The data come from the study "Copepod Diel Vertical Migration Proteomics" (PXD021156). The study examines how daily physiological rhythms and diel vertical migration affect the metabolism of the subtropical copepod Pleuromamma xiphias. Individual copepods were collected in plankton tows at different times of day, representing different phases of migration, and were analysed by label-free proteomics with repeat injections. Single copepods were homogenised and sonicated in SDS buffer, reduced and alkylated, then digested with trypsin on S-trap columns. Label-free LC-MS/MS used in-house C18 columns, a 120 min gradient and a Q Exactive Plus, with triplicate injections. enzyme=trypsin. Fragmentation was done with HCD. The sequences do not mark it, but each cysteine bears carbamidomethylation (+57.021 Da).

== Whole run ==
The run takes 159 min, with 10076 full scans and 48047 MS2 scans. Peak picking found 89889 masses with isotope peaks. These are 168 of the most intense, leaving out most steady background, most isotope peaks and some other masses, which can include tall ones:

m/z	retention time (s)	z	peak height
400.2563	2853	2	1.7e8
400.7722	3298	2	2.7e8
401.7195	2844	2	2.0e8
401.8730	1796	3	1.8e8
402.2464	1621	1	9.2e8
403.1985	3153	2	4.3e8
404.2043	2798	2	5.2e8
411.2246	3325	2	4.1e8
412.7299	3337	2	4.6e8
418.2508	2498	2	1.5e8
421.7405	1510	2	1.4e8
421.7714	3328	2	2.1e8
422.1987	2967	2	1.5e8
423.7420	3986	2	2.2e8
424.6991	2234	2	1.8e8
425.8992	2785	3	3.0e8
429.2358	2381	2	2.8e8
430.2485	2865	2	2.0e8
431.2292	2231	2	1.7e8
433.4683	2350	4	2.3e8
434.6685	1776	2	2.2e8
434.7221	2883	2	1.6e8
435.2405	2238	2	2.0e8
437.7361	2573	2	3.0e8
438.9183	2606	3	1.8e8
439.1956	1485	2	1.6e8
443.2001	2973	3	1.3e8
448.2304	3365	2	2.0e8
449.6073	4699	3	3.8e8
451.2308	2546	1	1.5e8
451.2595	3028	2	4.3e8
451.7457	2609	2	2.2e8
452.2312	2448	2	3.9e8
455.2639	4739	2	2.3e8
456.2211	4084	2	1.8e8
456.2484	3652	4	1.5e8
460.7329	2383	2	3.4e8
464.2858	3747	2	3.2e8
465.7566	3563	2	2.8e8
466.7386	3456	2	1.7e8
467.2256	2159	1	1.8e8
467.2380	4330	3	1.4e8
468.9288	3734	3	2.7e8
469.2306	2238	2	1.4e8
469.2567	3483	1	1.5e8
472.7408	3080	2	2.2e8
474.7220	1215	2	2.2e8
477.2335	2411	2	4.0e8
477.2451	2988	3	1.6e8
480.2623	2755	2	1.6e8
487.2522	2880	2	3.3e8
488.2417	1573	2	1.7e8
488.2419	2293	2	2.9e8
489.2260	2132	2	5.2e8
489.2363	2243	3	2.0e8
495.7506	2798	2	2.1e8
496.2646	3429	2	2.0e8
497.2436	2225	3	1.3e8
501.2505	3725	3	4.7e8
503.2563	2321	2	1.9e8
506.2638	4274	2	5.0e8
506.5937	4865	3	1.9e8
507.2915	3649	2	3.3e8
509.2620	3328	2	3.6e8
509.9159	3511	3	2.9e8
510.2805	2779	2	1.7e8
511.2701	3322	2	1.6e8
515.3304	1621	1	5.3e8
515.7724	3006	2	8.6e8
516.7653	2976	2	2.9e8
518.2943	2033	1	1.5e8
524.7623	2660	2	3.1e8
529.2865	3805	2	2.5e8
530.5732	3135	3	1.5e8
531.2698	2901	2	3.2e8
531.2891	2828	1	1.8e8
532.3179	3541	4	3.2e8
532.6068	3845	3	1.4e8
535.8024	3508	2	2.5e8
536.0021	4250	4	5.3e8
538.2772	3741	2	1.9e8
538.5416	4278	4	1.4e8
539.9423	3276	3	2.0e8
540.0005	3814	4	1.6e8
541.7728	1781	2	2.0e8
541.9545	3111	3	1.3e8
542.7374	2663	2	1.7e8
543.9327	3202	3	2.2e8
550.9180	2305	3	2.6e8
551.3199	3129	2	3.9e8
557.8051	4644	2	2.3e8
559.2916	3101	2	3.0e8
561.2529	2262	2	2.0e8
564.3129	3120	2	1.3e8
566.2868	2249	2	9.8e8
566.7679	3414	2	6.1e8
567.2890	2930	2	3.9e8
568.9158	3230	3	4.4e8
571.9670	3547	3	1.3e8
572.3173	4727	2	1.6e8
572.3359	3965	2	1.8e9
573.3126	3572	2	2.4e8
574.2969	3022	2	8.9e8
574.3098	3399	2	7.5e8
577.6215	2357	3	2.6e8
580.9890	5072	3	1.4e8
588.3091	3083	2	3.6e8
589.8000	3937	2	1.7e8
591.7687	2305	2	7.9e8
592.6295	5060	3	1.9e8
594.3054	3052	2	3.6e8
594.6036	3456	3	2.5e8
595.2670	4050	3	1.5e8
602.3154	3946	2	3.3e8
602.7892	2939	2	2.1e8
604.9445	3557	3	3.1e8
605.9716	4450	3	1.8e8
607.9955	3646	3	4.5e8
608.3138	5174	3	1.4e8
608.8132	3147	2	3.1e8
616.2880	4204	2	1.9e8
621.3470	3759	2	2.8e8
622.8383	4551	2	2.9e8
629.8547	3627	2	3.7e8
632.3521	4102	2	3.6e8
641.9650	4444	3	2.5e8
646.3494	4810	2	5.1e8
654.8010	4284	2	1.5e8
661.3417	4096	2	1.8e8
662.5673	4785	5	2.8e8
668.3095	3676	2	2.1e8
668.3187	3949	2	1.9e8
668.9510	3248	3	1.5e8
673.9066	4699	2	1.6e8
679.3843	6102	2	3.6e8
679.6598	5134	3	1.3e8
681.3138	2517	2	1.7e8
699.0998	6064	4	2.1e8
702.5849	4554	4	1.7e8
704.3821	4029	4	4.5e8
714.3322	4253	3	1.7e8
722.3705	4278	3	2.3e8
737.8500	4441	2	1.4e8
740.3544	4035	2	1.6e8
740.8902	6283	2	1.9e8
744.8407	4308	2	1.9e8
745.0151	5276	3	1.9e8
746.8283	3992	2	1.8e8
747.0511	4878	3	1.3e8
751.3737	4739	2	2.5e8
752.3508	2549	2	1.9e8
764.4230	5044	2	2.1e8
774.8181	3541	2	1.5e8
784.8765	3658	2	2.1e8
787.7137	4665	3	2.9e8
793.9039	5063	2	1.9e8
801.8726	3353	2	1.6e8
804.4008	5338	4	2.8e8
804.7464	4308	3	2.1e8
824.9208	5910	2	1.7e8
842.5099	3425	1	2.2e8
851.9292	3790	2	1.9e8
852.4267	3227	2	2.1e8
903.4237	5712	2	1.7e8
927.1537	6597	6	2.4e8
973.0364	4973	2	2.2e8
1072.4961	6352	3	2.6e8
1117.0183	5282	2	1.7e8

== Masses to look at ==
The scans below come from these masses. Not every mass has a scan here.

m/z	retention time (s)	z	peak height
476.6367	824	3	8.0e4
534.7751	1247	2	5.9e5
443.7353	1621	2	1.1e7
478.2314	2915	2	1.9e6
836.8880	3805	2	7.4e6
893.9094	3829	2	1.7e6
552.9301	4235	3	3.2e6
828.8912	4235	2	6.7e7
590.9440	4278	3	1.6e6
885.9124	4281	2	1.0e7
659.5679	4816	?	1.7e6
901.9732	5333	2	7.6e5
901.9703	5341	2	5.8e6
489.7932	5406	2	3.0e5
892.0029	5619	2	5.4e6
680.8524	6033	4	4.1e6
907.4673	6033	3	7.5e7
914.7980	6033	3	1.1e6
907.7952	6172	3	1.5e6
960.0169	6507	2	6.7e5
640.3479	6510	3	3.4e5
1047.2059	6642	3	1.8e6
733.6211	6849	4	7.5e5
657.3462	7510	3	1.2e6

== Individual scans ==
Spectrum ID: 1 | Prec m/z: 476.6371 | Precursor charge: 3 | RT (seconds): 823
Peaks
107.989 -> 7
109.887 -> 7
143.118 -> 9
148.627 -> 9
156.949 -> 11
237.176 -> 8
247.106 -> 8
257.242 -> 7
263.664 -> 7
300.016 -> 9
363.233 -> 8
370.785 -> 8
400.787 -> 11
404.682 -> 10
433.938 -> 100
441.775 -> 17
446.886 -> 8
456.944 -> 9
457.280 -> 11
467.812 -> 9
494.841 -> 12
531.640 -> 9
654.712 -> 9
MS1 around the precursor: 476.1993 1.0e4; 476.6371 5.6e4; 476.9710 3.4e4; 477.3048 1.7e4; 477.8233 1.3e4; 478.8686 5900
Assignments: no assignments
Suggested sequence: no peptide assigned

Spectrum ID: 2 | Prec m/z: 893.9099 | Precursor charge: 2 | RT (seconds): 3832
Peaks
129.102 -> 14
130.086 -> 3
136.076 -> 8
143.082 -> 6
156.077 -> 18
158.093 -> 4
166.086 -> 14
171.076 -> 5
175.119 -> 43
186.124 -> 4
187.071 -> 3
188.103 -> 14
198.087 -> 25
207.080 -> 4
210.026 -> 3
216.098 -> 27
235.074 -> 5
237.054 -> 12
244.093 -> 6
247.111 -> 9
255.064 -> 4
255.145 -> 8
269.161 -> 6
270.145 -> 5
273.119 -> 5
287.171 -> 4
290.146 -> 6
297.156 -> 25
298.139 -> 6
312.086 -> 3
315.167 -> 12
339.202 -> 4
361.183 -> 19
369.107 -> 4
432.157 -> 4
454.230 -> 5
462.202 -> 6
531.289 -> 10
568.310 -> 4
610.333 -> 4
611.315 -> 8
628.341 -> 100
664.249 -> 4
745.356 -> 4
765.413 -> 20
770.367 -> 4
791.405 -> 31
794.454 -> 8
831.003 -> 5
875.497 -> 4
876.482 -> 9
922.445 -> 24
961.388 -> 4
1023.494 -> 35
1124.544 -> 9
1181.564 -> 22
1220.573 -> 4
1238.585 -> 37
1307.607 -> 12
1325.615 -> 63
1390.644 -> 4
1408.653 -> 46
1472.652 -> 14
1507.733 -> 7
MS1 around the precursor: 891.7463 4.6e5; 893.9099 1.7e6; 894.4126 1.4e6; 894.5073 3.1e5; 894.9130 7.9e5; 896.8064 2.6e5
Assignments: 175.119: y1; 290.146: y2; 361.183: y3; 531.289: y5; 628.341: y6; 791.405: y7; 922.445: y8; 1023.494: y9; 1124.544: y10; 1181.564: y11; 1238.585: y12; 1325.615: y13; 1472.652: y14; 216.098: b2; 315.167: b3; 462.202: b4; 158.093: y1-NH3; 273.119: y2-NH3; 610.333: y6-H2O; 611.315: y6-NH3; 1220.573: y12-H2O; 1307.607: y13-H2O; 1408.653: y14-CH4SO; 198.087: b2-H2O; 297.156: b3-H2O; 298.139: b3-NH3; 188.103: a2; 287.171: a3; 187.071: AD internal; 207.080: M[+15.9949]S-CO internal; 235.074: M[+15.9949]S internal; 247.111: VM[+15.9949] internal; 339.202: PGIA internal; 454.230: PGIAD internal; 136.076: Imm-Y
Suggested sequence: NTVM[+15.9949]SGGTTMYPGIADR (near certain, 99%)

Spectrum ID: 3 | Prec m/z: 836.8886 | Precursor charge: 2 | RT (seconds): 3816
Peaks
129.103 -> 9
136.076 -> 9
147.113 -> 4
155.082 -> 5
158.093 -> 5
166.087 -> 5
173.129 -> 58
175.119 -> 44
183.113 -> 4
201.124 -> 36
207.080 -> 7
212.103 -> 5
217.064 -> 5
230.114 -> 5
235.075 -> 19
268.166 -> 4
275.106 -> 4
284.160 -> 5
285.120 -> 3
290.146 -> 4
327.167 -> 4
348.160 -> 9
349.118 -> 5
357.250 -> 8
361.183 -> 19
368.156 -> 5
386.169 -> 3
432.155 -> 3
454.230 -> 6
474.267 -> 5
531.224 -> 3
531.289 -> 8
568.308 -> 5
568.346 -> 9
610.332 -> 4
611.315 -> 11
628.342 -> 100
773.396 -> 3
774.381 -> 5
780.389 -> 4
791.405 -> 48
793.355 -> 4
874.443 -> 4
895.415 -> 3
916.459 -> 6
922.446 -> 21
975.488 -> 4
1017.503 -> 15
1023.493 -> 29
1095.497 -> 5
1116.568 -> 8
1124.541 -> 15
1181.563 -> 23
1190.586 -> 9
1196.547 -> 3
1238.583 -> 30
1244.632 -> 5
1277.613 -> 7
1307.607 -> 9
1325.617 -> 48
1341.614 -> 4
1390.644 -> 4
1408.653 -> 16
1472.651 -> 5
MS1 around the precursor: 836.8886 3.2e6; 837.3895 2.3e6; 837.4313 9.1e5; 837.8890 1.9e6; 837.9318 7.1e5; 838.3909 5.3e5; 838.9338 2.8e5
Relative to scan 2, this peptide measures about 114.04 Da lighter. Shared peaks include that scan's y7, y8, y9, y10, y11, y12, y13 and y14. Moved by the same mass: scan 2's b3 to 201.124 (b2 here), b4 to 348.160 (b3 here).
Assignments: 175.119: y1; 290.146: y2; 361.183: y3; 474.267: y4; 531.289: y5; 628.342: y6; 791.405: y7; 922.446: y8; 1023.493: y9; 1124.541: y10; 1181.563: y11; 1238.583: y12; 1325.617: y13; 1472.651: y14; 201.124: b2; 348.160: b3; 158.093: y1-NH3; 610.332: y6-H2O; 611.315: y6-NH3; 773.396: y7-H2O; 774.381: y7-NH3; 1307.607: y13-H2O; 1408.653: y14-CH4SO; 183.113: b2-H2O; 284.160: b3-CH4SO; 531.224: b6-H2O; 173.129: a2; 155.082: PG internal; 207.080: M[+15.9949]S-CO internal; 217.064: M[+15.9949]S-H2O internal; 235.075: M[+15.9949]S internal; 268.166: PGI internal; 349.118: M[+15.9949]SGG internal; 454.230: PGIAD internal; 136.076: Imm-Y
Suggested sequence: TVM[+15.9949]SGGTTMYPGIADR (near certain, 99%)

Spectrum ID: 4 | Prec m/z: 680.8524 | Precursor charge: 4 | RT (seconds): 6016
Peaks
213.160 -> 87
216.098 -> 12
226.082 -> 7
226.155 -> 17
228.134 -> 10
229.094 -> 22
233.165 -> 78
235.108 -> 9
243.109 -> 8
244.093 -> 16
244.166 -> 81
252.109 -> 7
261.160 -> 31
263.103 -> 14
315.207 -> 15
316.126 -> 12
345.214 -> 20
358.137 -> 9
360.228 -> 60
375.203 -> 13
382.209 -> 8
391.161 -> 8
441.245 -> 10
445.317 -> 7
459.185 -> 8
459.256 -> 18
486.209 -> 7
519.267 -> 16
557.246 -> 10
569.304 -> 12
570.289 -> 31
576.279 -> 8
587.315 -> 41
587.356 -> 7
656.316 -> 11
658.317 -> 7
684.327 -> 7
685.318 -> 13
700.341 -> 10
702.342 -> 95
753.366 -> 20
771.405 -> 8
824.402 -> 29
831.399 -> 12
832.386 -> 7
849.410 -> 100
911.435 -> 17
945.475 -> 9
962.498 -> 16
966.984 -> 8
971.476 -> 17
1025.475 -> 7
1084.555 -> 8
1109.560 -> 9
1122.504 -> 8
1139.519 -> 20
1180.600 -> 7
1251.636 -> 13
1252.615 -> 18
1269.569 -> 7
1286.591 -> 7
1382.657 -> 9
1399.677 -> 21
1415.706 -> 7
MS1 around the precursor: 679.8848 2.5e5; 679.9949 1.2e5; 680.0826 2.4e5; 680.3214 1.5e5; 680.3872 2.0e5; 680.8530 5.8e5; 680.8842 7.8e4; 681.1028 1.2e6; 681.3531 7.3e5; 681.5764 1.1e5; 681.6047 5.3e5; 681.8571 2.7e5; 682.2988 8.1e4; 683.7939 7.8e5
Assignments: 244.166: y2; 345.214: y3; 459.256: y4; 587.315: y5; 702.342: y6; 849.410: y7; 962.498: y8; 1109.560: y9; 1180.600: y10; 1251.636: y11; 966.984: y17++; 213.160: b2; 360.228: b3; 587.356: b5; 226.155: y2-H2O; 441.245: y4-H2O; 569.304: y5-H2O; 570.289: y5-NH3; 684.327: y6-H2O; 685.318: y6-NH3; 831.399: y7-H2O; 832.386: y7-NH3; 945.475: y8-NH3; 824.402: y14-H2O++; 771.405: b7-NH3; 216.098: NT internal; 228.134: IN internal; 229.094: NN internal; 233.165: IF-CO internal; 235.108: YA internal; 243.109: QN internal; 244.093: DQ internal; 252.109: NH internal; 261.160: IF internal; 263.103: FD internal; 316.126: NNS internal; 358.137: DQN internal; 375.203: FIN internal; 382.209: PAVN internal; 391.161: FDQ internal; 459.185: DQNT internal; 486.209: NHYA internal; 519.267: PAVNH internal
Suggested sequence: VIFINNSPAVNHYAAFLFDQNTPK (near certain, 99%)

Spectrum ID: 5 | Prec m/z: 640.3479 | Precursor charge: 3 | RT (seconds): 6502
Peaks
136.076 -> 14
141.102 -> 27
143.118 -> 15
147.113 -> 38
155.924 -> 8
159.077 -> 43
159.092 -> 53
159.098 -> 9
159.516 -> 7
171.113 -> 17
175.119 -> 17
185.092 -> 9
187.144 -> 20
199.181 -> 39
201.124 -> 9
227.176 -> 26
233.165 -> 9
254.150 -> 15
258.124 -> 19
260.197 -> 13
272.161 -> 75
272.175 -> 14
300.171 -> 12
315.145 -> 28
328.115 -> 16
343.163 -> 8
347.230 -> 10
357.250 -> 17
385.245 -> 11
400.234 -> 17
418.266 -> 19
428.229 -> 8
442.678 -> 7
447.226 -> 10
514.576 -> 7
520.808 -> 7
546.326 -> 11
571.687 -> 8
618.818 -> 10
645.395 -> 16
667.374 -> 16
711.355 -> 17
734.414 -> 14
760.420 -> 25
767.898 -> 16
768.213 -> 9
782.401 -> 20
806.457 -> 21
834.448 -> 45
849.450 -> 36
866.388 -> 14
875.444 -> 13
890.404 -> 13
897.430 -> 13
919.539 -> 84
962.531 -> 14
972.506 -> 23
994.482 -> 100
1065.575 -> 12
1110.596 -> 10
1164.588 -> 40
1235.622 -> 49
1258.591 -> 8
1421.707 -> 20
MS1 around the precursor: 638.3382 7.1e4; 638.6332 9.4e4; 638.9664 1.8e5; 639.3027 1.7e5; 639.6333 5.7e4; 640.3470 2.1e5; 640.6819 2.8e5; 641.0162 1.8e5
Assignments: 147.113: y1; 260.197: y2; 347.230: y3; 418.266: y4; 546.326: y5; 645.395: y6; 760.420: y7; 897.430: y8; 994.482: y9; 1164.588: y11; 1235.622: y12; 1421.707: y13; 711.355: y13++; 767.898: y14++; 159.077: b2; 272.161: b3; 385.245: b4; 201.124: y4-NH3++; 254.150: b3-H2O; 357.250: a4; 143.118: GL-CO internal; 171.113: GL internal; 199.181: LI-CO internal; 227.176: LI internal; 258.124: WA internal; 272.175: IW-CO internal; 300.171: IW internal; 315.145: WAG internal; 343.163: DVQ internal; 428.229: IWAG internal; 159.092: Imm-W
Suggested sequence: TGLIIWAGLPDDVQASLK and a sodium ion in place of a proton (+21.982 Da), position not fixed by the fragments (very likely, 90%)

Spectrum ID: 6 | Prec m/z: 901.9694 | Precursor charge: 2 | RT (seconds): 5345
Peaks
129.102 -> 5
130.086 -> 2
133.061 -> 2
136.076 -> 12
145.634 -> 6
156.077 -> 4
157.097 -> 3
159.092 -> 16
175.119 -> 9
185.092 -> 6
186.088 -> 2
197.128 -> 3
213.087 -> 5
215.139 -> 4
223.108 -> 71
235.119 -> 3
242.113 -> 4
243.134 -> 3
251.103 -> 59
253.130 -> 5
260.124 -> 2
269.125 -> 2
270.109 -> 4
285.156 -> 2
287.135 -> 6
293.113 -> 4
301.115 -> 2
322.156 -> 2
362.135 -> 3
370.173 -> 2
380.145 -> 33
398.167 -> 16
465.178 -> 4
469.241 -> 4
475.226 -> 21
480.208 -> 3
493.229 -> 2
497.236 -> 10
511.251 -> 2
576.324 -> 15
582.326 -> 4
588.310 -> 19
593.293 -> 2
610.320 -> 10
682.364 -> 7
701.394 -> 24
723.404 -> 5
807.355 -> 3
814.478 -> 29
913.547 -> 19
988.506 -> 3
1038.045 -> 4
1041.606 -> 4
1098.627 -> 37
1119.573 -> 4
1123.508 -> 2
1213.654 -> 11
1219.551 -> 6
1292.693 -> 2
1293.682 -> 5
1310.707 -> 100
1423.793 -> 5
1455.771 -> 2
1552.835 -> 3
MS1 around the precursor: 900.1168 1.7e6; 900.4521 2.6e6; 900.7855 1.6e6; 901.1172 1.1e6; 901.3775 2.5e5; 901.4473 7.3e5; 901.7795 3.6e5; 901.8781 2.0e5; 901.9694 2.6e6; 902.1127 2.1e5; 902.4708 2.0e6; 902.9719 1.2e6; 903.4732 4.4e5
Assignments: 175.119: y1; 475.226: y4; 588.310: y5; 701.394: y6; 814.478: y7; 913.547: y8; 1041.606: y9; 1098.627: y10; 1213.654: y11; 1310.707: y12; 1423.793: y13; 1552.835: y14; 251.103: b2; 380.145: b3; 493.229: b4; 287.135: y2-NH3; 1292.693: y12-H2O; 1293.682: y12-NH3; 362.135: b3-H2O; 223.108: a2; 185.092: PD-CO internal; 186.088: GQ internal; 213.087: PD internal; 215.139: EL-CO internal; 243.134: EL internal; 270.109: PDG internal; 285.156: GQV internal; 293.113: YE internal; 301.115: DGQ internal; 398.167: PDGQ internal; 497.236: PDGQV internal; 610.320: PDGQVI internal; 136.076: Imm-Y
Suggested sequence: SYELPDGQVILIGNER (likely, 75%)

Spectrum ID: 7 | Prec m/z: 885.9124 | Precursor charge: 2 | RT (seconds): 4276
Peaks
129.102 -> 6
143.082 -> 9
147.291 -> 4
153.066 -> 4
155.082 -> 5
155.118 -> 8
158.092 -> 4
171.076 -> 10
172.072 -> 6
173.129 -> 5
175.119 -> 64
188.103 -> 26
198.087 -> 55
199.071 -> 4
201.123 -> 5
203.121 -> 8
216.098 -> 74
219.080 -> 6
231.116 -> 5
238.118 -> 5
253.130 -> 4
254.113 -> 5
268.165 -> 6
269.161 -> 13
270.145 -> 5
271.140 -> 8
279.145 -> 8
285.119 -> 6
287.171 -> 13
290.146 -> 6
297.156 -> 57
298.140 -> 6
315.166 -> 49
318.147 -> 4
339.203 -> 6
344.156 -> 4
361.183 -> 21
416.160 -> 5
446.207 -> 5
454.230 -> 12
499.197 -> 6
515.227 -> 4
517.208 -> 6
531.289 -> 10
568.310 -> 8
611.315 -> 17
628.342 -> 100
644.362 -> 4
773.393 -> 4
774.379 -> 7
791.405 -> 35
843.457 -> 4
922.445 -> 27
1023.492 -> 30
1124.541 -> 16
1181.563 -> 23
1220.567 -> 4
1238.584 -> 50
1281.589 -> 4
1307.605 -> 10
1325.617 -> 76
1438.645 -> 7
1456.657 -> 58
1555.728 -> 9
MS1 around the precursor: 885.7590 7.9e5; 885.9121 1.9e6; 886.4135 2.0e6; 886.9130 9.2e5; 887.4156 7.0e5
Relative to scan 2, this peptide measures about 15.99 Da lighter. The peaks in common include that scan's y6, y7, y8, y9, y10, y11, y12 and y13. Moved by the same mass: that scan's b4 to 446.207, y14 to 1456.657.
Assignments: 175.119: y1; 290.146: y2; 361.183: y3; 531.289: y5; 628.342: y6; 791.405: y7; 922.445: y8; 1023.492: y9; 1124.541: y10; 1181.563: y11; 1238.584: y12; 1325.617: y13; 1456.657: y14; 1555.728: y15; 216.098: b2; 315.166: b3; 446.207: b4; 158.092: y1-NH3; 344.156: y3-NH3; 611.315: y6-NH3; 773.393: y7-H2O; 774.379: y7-NH3; 1220.567: y12-H2O; 1307.605: y13-H2O; 1438.645: y14-H2O; 198.087: b2-H2O; 199.071: b2-NH3; 297.156: b3-H2O; 298.140: b3-NH3; 515.227: b5-H2O; 188.103: a2; 287.171: a3; 155.082: PG internal; 173.129: TV-CO internal; 201.123: TV internal; 203.121: VM-CO internal; 219.080: MS internal; 231.116: VM internal; 268.165: PGI internal; 318.147: VMS internal; 339.203: PGIA internal; 454.230: PGIAD internal
Suggested sequence: NTVMSGGTTMYPGIADR (near certain, 99%)

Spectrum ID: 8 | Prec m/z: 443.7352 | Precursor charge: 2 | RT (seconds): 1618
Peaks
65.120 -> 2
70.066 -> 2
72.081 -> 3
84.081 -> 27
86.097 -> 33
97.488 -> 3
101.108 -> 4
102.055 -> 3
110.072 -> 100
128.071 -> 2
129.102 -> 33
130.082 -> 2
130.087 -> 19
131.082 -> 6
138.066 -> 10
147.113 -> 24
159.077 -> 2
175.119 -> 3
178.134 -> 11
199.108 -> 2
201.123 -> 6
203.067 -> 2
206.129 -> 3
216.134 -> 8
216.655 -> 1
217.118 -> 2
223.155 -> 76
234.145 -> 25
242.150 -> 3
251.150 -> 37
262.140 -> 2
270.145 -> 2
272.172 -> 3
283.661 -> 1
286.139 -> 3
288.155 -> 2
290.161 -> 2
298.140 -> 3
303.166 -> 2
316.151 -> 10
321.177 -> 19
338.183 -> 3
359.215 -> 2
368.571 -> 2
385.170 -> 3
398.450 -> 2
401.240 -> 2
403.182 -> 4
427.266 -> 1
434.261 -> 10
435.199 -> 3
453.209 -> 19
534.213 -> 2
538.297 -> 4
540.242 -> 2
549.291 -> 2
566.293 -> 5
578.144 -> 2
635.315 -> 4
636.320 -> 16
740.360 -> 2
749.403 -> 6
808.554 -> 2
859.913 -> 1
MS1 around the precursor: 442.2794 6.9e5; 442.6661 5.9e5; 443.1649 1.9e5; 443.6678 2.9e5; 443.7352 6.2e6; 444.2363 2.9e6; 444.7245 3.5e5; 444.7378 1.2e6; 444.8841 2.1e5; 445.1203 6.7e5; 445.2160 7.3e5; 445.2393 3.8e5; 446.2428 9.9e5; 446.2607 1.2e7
Assignments: 147.113: y1; 234.145: y2; 321.177: y3; 434.261: y4; 549.291: y5; 636.320: y6; 749.403: y7; 251.150: b2; 338.183: b3; 453.209: b4; 566.293: b5; 740.360: b7; 129.102: y1-H2O; 130.087: y1-NH3; 216.134: y2-H2O; 217.118: y2-NH3; 303.166: y3-H2O; 435.199: b4-H2O; 635.315: b6-H2O; 223.155: a2; 538.297: a5; 201.123: LS internal; 203.067: SD internal; 270.145: ISS-H2O internal; 288.155: ISS internal; 298.140: LSD-H2O internal; 316.151: LSD internal; 403.182: SDIS internal; 84.081: Imm-K-NH3; 86.097: Imm-L/I; 101.108: Imm-K; 110.072: Imm-H
Suggested sequence: HLSDISSK (toss-up, 40%) / HLSIDSSK (long shot, 35%)
The order of two neighbouring residues is in doubt.

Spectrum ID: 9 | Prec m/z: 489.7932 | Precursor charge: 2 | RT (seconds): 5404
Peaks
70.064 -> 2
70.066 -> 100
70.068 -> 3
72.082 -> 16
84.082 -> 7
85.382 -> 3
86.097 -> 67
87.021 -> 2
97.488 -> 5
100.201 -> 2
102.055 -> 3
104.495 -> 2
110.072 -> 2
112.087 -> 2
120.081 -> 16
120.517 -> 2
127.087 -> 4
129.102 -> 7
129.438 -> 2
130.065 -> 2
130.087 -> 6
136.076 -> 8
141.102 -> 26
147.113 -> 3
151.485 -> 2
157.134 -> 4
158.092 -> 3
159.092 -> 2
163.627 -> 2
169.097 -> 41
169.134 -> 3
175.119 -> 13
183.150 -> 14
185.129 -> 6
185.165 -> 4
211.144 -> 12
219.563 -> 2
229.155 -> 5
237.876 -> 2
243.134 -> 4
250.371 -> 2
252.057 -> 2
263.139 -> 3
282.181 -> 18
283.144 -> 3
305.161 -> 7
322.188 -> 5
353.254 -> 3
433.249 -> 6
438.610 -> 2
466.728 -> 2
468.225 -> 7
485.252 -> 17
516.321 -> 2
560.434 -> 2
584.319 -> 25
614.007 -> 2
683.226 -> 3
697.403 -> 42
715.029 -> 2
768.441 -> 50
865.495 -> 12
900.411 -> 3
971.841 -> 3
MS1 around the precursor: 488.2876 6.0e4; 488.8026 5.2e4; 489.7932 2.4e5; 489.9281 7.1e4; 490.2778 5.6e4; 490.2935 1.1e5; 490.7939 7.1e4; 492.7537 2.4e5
Assignments: 175.119: y1; 322.188: y2; 485.252: y3; 584.319: y4; 697.403: y5; 768.441: y6; 865.495: y7; 433.249: y7++; 211.144: b2; 282.181: b3; 158.092: y1-NH3; 305.161: y2-NH3; 468.225: y3-NH3; 183.150: a2; 141.102: PA-CO internal; 157.134: AL-CO internal; 169.097: PA internal; 185.129: AL internal; 263.139: VY internal; 70.064: Imm-P; 72.082: Imm-V; 86.097: Imm-L/I; 112.087: Imm-R-NH3; 120.081: Imm-F; 136.076: Imm-Y
Suggested sequence: LPALVYFR (near certain, 99%)

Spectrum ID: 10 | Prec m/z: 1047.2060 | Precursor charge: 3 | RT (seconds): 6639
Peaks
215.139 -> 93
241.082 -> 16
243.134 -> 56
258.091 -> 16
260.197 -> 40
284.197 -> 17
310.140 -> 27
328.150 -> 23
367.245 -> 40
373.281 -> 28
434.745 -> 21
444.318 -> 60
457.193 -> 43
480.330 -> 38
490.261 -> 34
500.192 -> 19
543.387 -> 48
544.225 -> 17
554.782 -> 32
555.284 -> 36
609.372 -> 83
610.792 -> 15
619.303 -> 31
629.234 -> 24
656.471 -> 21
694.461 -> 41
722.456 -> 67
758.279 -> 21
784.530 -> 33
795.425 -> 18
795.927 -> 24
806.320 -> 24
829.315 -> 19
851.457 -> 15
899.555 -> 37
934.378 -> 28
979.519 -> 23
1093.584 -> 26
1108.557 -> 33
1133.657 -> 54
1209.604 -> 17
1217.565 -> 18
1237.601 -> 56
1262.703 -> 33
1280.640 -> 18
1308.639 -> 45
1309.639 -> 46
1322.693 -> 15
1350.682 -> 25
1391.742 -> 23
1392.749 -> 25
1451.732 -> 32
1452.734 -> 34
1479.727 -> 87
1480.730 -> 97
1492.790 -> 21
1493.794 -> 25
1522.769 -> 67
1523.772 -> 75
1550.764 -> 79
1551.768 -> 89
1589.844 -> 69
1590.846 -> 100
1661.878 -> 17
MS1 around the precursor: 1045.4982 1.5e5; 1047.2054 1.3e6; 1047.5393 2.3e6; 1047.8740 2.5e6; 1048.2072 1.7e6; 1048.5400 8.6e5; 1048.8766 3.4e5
Assignments: no assignments
Suggested sequence: none found

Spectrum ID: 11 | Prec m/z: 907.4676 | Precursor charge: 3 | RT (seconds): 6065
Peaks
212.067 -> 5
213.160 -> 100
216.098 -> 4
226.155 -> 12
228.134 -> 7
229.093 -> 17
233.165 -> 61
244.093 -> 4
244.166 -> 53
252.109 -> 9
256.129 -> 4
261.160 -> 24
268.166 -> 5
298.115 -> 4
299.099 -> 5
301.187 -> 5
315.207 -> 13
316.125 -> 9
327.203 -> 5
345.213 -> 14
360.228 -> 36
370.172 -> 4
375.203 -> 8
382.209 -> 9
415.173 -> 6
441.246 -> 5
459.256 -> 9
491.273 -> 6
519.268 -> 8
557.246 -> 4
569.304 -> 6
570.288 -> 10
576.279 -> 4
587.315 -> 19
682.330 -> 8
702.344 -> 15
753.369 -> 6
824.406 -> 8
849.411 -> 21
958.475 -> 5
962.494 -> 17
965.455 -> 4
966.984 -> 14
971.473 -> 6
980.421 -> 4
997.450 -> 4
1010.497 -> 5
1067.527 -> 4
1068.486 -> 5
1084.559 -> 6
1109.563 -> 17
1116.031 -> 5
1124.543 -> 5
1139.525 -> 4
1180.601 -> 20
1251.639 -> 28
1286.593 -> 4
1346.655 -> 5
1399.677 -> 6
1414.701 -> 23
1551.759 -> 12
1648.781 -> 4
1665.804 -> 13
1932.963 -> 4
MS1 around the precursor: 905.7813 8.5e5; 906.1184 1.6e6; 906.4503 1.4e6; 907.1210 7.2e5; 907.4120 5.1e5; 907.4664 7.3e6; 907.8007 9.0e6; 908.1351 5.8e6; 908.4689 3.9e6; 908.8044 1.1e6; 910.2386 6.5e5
The same neutral mass as scan 4, in a different charge state. The peaks in common include that scan's y5, y6, y7, y8, y9, y10, y11 and y17++.
Assignments: 244.166: y2; 345.213: y3; 459.256: y4; 587.315: y5; 702.344: y6; 849.411: y7; 962.494: y8; 1109.563: y9; 1180.601: y10; 1251.639: y11; 1414.701: y12; 1551.759: y13; 1665.804: y14; 1932.963: y17; 966.984: y17++; 1010.497: y18++; 1124.543: y20++; 213.160: b2; 360.228: b3; 226.155: y2-H2O; 327.203: y3-H2O; 441.246: y4-H2O; 569.304: y5-H2O; 570.288: y5-NH3; 1648.781: y14-NH3; 824.406: y14-H2O++; 958.475: y17-NH3++; 1116.031: y20-NH3++; 216.098: NT internal; 228.134: IN internal; 229.093: NN internal; 233.165: IF-CO internal; 244.093: DQ internal; 252.109: NH internal; 256.129: SPA internal; 261.160: IF internal; 268.166: PAV internal; 298.115: NNS-H2O internal; 316.125: NNS internal; 370.172: NSPA internal; 375.203: FIN internal; 382.209: PAVN internal; 415.173: NHY internal; 519.268: PAVNH internal; 682.330: PAVNHY internal
Suggested sequence: VIFINNSPAVNHYAAFLFDQNTPK (near certain, 99%)

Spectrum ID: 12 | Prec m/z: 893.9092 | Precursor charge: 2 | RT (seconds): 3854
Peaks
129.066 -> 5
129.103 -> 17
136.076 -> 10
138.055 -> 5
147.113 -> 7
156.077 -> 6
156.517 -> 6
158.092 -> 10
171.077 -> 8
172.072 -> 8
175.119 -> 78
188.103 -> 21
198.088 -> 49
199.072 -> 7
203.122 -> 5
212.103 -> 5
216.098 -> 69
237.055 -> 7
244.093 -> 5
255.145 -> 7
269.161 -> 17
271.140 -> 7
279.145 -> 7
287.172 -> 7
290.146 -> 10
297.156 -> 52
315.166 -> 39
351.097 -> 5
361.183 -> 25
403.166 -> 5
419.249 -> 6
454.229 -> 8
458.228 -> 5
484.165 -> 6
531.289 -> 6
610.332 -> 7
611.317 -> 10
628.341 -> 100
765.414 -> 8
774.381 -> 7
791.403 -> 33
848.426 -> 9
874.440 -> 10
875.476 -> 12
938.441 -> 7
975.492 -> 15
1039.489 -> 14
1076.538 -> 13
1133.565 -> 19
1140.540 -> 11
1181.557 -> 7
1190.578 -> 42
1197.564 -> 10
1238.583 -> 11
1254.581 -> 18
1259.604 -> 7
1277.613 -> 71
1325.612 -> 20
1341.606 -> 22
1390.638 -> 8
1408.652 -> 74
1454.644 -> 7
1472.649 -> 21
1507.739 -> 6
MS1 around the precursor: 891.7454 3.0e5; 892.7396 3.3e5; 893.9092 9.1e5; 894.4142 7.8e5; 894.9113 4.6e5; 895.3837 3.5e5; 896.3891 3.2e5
The same precursor as scan 2 and at about the same time. A modification may sit on another residue here, which would move the fragments between the two sites. Shared peaks include scan 2's b3, y1, y2, y3, y5, y6, y7 and y14.
Assignments: 175.119: y1; 290.146: y2; 361.183: y3; 531.289: y5; 628.341: y6; 791.403: y7; 938.441: y8; 1039.489: y9; 1140.540: y10; 1197.564: y11; 1254.581: y12; 1341.606: y13; 1472.649: y14; 216.098: b2; 315.166: b3; 158.092: y1-NH3; 610.332: y6-H2O; 611.317: y6-NH3; 774.381: y7-NH3; 874.440: y8-CH4SO; 975.492: y9-CH4SO; 1076.538: y10-CH4SO; 1133.565: y11-CH4SO; 1190.578: y12-CH4SO; 1277.613: y13-CH4SO; 1408.652: y14-CH4SO; 1454.644: y14-H2O; 198.088: b2-H2O; 199.072: b2-NH3; 297.156: b3-H2O; 188.103: a2; 287.172: a3; 454.229: PGIAD internal; 136.076: Imm-Y
Suggested sequence: NTVMSGGTTM[+15.9949]YPGIADR (near certain, 99%)

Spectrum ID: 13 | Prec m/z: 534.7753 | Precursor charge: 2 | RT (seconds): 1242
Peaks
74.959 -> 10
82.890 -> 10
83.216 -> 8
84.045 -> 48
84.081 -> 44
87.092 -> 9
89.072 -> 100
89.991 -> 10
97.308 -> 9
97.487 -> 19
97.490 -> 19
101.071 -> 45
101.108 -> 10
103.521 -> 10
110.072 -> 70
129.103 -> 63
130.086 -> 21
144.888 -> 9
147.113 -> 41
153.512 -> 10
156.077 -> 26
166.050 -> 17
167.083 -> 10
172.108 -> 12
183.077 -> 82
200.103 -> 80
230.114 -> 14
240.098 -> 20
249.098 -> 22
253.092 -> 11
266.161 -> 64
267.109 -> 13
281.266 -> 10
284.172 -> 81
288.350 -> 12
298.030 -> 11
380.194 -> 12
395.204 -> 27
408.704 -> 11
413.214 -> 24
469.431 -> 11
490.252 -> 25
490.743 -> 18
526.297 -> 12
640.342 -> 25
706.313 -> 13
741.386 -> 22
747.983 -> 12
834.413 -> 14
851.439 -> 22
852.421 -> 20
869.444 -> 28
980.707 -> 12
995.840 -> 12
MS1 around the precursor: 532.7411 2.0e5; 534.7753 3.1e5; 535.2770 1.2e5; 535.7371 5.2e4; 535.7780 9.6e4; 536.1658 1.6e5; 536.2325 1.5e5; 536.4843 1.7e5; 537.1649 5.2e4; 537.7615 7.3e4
Assignments: 147.113: y1; 284.172: y2; 413.214: y3; 526.297: y4; 640.342: y5; 741.386: y6; 869.444: y7; 200.103: b2; 129.103: y1-H2O; 130.086: y1-NH3; 266.161: y2-H2O; 395.204: y3-H2O; 851.439: y7-H2O; 852.421: y7-NH3; 490.252: y8-H2O++; 490.743: y8-NH3++; 183.077: b2-NH3; 172.108: a2; 230.114: QT internal; 249.098: EH-H2O internal; 267.109: EH internal; 380.194: IEH internal; 84.045: Imm-E-H2O; 84.081: Imm-K-NH3; 101.071: Imm-Q; 101.108: Imm-K; 110.072: Imm-H
Suggested sequence: AQQTNIEHK (near certain, 99%)

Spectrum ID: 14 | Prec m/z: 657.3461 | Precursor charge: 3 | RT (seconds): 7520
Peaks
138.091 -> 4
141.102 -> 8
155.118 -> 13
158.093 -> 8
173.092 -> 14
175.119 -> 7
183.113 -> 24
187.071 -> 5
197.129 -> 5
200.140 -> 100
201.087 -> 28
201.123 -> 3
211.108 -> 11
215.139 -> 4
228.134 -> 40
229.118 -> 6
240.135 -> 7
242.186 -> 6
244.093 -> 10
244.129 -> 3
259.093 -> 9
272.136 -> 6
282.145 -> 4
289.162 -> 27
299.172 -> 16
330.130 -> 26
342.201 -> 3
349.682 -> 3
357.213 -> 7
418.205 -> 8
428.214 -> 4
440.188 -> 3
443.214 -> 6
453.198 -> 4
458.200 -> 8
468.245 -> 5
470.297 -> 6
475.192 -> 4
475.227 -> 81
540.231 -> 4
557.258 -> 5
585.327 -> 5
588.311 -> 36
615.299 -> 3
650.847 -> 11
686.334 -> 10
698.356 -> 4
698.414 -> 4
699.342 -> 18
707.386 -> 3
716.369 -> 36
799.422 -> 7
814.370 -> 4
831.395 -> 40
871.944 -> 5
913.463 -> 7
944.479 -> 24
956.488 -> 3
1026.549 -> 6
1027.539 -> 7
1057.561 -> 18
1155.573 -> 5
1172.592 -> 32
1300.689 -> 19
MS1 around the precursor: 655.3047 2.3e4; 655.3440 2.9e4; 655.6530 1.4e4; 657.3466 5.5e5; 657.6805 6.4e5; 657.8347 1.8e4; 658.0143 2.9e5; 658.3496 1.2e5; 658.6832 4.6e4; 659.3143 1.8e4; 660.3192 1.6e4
Assignments: no assignments
Suggested sequence: no confident match

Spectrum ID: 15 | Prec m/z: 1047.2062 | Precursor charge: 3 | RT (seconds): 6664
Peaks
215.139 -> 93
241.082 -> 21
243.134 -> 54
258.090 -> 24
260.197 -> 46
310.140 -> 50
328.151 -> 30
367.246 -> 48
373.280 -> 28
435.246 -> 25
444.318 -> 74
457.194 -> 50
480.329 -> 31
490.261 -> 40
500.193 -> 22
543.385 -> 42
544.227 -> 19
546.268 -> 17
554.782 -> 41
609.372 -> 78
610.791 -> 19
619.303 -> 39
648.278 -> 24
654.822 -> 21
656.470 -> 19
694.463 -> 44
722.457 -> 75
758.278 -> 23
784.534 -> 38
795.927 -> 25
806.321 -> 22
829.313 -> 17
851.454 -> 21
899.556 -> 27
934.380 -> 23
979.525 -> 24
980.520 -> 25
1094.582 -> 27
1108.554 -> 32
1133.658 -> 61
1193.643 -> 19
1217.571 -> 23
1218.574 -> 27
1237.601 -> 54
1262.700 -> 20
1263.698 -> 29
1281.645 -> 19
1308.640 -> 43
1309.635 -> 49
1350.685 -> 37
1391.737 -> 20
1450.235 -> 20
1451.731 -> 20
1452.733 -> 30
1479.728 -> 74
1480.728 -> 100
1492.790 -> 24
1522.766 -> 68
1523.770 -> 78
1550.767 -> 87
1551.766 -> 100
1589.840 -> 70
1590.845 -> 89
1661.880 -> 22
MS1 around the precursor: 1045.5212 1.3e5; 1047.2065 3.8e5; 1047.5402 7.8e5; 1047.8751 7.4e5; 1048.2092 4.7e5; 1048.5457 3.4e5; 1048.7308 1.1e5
Assignments: no assignments
Suggested sequence: unidentified

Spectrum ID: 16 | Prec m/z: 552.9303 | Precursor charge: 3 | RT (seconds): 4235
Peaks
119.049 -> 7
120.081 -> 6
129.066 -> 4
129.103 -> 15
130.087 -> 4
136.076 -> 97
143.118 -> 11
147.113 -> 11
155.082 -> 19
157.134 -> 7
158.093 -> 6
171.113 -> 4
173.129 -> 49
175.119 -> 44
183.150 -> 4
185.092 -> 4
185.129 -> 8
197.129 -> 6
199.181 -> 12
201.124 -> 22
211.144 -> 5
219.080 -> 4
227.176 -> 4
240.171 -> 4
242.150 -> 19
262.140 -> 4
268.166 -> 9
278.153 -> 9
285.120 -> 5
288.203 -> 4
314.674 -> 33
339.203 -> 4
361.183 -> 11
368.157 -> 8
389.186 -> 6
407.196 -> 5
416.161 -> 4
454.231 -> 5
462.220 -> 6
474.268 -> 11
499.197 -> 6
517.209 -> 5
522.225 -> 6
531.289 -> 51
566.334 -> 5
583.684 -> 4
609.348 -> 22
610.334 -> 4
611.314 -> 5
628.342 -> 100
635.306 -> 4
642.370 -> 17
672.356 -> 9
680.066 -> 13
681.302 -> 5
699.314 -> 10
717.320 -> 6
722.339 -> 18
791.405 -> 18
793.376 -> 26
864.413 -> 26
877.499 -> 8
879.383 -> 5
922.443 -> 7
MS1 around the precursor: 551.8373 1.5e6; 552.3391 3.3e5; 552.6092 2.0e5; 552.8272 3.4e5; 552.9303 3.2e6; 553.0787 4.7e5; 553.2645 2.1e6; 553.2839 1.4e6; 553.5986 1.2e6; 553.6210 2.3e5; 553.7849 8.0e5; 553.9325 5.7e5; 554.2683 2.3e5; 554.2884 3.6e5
Against scan 3, the neutral mass is about 15.99 Da lighter. The peaks in common include that scan's b2, y1, y3, y4, y5, y6, y7 and y8.
Assignments: 175.119: y1; 361.183: y3; 474.268: y4; 531.289: y5; 628.342: y6; 314.674: y6++; 791.405: y7; 922.443: y8; 201.124: b2; 158.093: y1-NH3; 610.334: y6-H2O; 611.314: y6-NH3; 717.320: b8-H2O; 173.129: a2; 143.118: GI-CO internal; 155.082: PG internal; 157.134: IA-CO internal; 171.113: GI internal; 185.129: IA internal; 219.080: MS internal; 242.150: GIA internal; 268.166: PGI internal; 339.203: PGIA internal; 454.231: PGIAD internal; 136.076: Imm-Y
Suggested sequence: TVMSGGTTMYPGIADR (near certain, 99%)

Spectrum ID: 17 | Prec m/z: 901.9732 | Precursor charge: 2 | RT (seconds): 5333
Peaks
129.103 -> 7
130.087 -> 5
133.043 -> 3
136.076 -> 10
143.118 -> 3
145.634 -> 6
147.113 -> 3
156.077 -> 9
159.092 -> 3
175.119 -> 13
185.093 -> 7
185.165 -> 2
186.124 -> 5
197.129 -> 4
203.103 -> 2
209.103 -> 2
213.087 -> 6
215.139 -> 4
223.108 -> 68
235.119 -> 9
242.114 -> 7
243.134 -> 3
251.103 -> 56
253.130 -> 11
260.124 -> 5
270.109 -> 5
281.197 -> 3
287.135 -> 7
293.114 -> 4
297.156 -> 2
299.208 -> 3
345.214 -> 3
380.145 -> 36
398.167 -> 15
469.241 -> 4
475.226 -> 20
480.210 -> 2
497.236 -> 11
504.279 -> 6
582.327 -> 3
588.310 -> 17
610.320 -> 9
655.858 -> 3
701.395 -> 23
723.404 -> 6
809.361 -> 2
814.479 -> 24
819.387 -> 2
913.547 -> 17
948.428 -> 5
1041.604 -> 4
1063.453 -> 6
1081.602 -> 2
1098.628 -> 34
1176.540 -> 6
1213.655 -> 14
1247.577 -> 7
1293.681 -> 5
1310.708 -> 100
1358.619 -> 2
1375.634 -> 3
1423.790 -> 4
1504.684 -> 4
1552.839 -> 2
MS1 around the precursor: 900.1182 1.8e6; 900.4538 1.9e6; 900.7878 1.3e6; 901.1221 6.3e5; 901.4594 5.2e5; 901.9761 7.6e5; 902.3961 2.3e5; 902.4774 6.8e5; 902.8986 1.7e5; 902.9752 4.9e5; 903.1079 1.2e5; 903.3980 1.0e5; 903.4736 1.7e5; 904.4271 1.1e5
Assignments: 175.119: y1; 475.226: y4; 588.310: y5; 701.395: y6; 814.479: y7; 913.547: y8; 1041.604: y9; 1098.628: y10; 1213.655: y11; 1310.708: y12; 655.858: y12++; 1423.790: y13; 1552.839: y14; 251.103: b2; 380.145: b3; 287.135: y2-NH3; 1081.602: y10-NH3; 1293.681: y12-NH3; 223.108: a2; 185.093: PD-CO internal; 213.087: PD internal; 215.139: EL-CO internal; 243.134: EL internal; 270.109: PDG internal; 293.114: YE internal; 398.167: PDGQ internal; 497.236: PDGQV internal; 610.320: PDGQVI internal; 136.076: Imm-Y
Suggested sequence: SYELPDGQVILIGNER (likely, 75%)

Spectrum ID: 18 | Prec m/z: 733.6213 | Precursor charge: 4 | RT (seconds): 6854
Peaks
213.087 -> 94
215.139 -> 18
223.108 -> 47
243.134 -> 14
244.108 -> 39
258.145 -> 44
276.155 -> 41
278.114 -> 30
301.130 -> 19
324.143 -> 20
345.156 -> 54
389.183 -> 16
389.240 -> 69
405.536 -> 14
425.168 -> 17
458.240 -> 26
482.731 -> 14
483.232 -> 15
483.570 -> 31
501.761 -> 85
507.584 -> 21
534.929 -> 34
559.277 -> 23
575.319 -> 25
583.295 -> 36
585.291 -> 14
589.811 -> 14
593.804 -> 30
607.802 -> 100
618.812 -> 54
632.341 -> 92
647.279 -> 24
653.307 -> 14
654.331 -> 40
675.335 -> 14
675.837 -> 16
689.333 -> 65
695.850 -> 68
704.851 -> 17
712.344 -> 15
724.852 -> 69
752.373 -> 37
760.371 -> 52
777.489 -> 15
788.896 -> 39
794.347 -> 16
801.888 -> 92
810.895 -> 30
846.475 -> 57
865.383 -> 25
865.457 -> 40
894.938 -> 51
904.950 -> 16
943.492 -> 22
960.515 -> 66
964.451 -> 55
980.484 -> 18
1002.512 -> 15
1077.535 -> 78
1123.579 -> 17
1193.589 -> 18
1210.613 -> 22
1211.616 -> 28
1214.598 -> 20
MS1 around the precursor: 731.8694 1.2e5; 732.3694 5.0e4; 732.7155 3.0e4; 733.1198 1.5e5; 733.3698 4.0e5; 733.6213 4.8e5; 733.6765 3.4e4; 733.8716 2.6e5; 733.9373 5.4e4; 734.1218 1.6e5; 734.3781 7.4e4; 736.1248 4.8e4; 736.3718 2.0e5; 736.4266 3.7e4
Assignments: 276.155: y2; 389.240: y3; 575.319: y4; 632.341: y5; 846.475: y7; 960.515: y8; 1123.579: y9; 1210.613: y10; 258.145: y2-H2O; 943.492: y8-NH3; 1193.589: y10-NH3; 345.156: TGW internal; 458.240: LTGW internal; 1211.616: y10 13C
Suggested sequence: GQPENHFAIVHYAGTVSYNLTGWLEK (very likely, 90%)

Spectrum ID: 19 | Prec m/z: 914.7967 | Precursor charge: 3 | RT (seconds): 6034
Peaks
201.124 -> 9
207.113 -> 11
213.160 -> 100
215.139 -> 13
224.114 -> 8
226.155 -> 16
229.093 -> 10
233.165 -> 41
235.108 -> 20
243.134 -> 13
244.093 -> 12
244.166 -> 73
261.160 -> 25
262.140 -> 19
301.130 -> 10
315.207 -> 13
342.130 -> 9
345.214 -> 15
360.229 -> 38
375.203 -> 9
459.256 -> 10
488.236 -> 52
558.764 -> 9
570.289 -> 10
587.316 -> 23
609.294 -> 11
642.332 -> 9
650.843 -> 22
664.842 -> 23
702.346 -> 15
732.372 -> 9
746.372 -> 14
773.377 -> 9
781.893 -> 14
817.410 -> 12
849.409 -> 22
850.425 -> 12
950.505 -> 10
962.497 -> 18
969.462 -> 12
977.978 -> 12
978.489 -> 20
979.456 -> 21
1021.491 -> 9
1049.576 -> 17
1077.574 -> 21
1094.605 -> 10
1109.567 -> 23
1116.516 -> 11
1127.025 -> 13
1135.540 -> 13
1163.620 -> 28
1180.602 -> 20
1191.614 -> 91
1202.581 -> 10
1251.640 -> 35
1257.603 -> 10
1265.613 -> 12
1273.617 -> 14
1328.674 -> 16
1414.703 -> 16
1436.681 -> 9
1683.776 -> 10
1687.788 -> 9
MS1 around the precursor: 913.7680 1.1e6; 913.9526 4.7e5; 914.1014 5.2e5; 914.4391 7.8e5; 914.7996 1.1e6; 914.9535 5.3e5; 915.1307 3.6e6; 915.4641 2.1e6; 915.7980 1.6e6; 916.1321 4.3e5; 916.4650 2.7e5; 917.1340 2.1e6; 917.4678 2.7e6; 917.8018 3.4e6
Assignments: no assignments
Suggested sequence: no confident match

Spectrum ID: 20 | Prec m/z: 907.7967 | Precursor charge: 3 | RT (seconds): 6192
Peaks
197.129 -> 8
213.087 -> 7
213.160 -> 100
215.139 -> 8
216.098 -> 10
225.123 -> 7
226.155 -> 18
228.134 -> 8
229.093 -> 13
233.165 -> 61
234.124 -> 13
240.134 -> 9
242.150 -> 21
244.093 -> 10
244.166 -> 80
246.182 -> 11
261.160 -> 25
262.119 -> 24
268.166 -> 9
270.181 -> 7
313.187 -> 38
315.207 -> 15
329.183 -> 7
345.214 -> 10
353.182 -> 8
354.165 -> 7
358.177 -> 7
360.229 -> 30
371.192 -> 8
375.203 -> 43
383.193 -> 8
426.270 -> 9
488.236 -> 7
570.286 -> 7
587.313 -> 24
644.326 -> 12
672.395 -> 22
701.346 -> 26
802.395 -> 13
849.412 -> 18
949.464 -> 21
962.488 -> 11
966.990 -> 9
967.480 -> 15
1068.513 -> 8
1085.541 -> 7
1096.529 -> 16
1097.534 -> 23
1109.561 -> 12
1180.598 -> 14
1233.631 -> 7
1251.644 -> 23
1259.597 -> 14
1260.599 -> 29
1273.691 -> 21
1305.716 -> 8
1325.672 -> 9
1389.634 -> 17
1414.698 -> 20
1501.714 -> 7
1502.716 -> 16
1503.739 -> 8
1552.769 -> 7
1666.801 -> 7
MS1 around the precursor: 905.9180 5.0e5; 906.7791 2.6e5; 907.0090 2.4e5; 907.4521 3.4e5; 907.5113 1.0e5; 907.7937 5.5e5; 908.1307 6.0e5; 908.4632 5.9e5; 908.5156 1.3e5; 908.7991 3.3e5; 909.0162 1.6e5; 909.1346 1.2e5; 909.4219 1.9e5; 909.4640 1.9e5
Relative to scan 11, the neutral mass is about 0.99 Da heavier. Recurring here: scan 11's y3, y5, y7, y8, y9, y10, y11 and y12. Shifted by that mass, divided by the ion's charge: scan 11's y14 to 1666.801, y17++ to 967.480.
Assignments: 244.166: y2; 345.214: y3; 587.313: y5; 849.412: y7; 962.488: y8; 1109.561: y9; 1180.598: y10; 1251.644: y11; 1414.698: y12; 1666.801: y14; 967.480: y17++; 213.160: b2; 360.229: b3; 226.155: y2-H2O; 570.286: y5-NH3; 1233.631: y11-H2O; 268.166: PAV internal; 375.203: FIN internal; 383.193: PAVN[+0.9840] internal
Suggested sequence: VIFINNSPAVN[+0.9840]HYAAFLFDQNTPK (likely, 70%) / VIFINN[+0.9840]SPAVNHYAAFLFDQNTPK (long shot, 10%) / VIFIN[+0.9840]NSPAVNHYAAFLFDQNTPK (long shot, 10%)
Localization is not certain.

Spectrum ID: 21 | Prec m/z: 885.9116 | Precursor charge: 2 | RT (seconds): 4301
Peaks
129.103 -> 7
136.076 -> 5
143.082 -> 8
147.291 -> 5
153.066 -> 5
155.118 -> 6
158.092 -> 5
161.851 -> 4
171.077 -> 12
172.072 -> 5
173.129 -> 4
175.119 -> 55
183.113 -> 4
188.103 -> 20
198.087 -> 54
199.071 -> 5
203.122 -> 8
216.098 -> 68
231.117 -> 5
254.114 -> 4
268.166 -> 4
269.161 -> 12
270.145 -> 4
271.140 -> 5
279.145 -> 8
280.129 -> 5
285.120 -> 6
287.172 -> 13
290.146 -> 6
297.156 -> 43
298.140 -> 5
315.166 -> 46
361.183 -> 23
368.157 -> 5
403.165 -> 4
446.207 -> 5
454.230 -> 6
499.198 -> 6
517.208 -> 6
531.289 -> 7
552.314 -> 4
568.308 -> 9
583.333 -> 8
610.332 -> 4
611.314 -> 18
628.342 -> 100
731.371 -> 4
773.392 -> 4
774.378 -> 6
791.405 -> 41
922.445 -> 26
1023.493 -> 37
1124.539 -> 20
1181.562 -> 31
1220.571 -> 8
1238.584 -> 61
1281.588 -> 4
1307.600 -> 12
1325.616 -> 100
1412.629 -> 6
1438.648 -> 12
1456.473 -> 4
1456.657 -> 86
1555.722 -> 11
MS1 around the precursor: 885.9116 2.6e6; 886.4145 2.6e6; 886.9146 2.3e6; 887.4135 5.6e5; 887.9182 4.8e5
The same precursor as scan 7 and at about the same time. Shared peaks include that scan's y8, y9, y10, y11, y12, y13, y14 and y15.
Assignments: 175.119: y1; 290.146: y2; 361.183: y3; 531.289: y5; 628.342: y6; 791.405: y7; 922.445: y8; 1023.493: y9; 1124.539: y10; 1181.562: y11; 1238.584: y12; 1325.616: y13; 1456.657: y14; 1555.722: y15; 216.098: b2; 315.166: b3; 446.207: b4; 158.092: y1-NH3; 610.332: y6-H2O; 611.314: y6-NH3; 773.392: y7-H2O; 774.378: y7-NH3; 1220.571: y12-H2O; 1307.600: y13-H2O; 1438.648: y14-H2O; 198.087: b2-H2O; 199.071: b2-NH3; 297.156: b3-H2O; 298.140: b3-NH3; 188.103: a2; 287.172: a3; 203.122: VM-CO internal; 231.117: VM internal; 268.166: PGI internal; 454.230: PGIAD internal; 136.076: Imm-Y
Suggested sequence: NTVMSGGTTMYPGIADR (near certain, 99%)

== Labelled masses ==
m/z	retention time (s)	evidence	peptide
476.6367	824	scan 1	not assigned
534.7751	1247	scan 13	AQQTNIEHK
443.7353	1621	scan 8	HLSDISSK (only a guess)
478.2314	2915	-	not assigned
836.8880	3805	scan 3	TVM[+15.9949]SGGTTMYPGIADR
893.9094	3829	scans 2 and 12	NTVM[+15.9949]SGGTTMYPGIADR
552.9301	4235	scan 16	TVMSGGTTMYPGIADR
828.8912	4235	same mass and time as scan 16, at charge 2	TVMSGGTTMYPGIADR
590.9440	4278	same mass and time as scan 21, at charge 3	NTVMSGGTTMYPGIADR
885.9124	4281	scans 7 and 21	NTVMSGGTTMYPGIADR
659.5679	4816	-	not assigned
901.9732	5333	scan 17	SYELPDGQVILIGNER (uncertain)
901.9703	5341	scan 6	SYELPDGQVILIGNER (uncertain)
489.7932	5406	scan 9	LPALVYFR
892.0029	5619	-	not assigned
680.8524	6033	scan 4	VIFINNSPAVNHYAAFLFDQNTPK
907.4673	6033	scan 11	VIFINNSPAVNHYAAFLFDQNTPK
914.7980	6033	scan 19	not assigned
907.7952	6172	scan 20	VIFINNSPAVN[+0.9840]HYAAFLFDQNTPK (site uncertain)
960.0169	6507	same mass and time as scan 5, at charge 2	TGLIIWAGLPDDVQASLK, carrying a sodium ion in place of a proton (+21.982 Da) at an undetermined site
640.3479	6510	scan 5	TGLIIWAGLPDDVQASLK plus a sodium ion in place of a proton (+21.982 Da), site not determined
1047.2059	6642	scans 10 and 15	not assigned
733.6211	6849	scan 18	GQPENHFAIVHYAGTVSYNLTGWLEK
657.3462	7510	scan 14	not assigned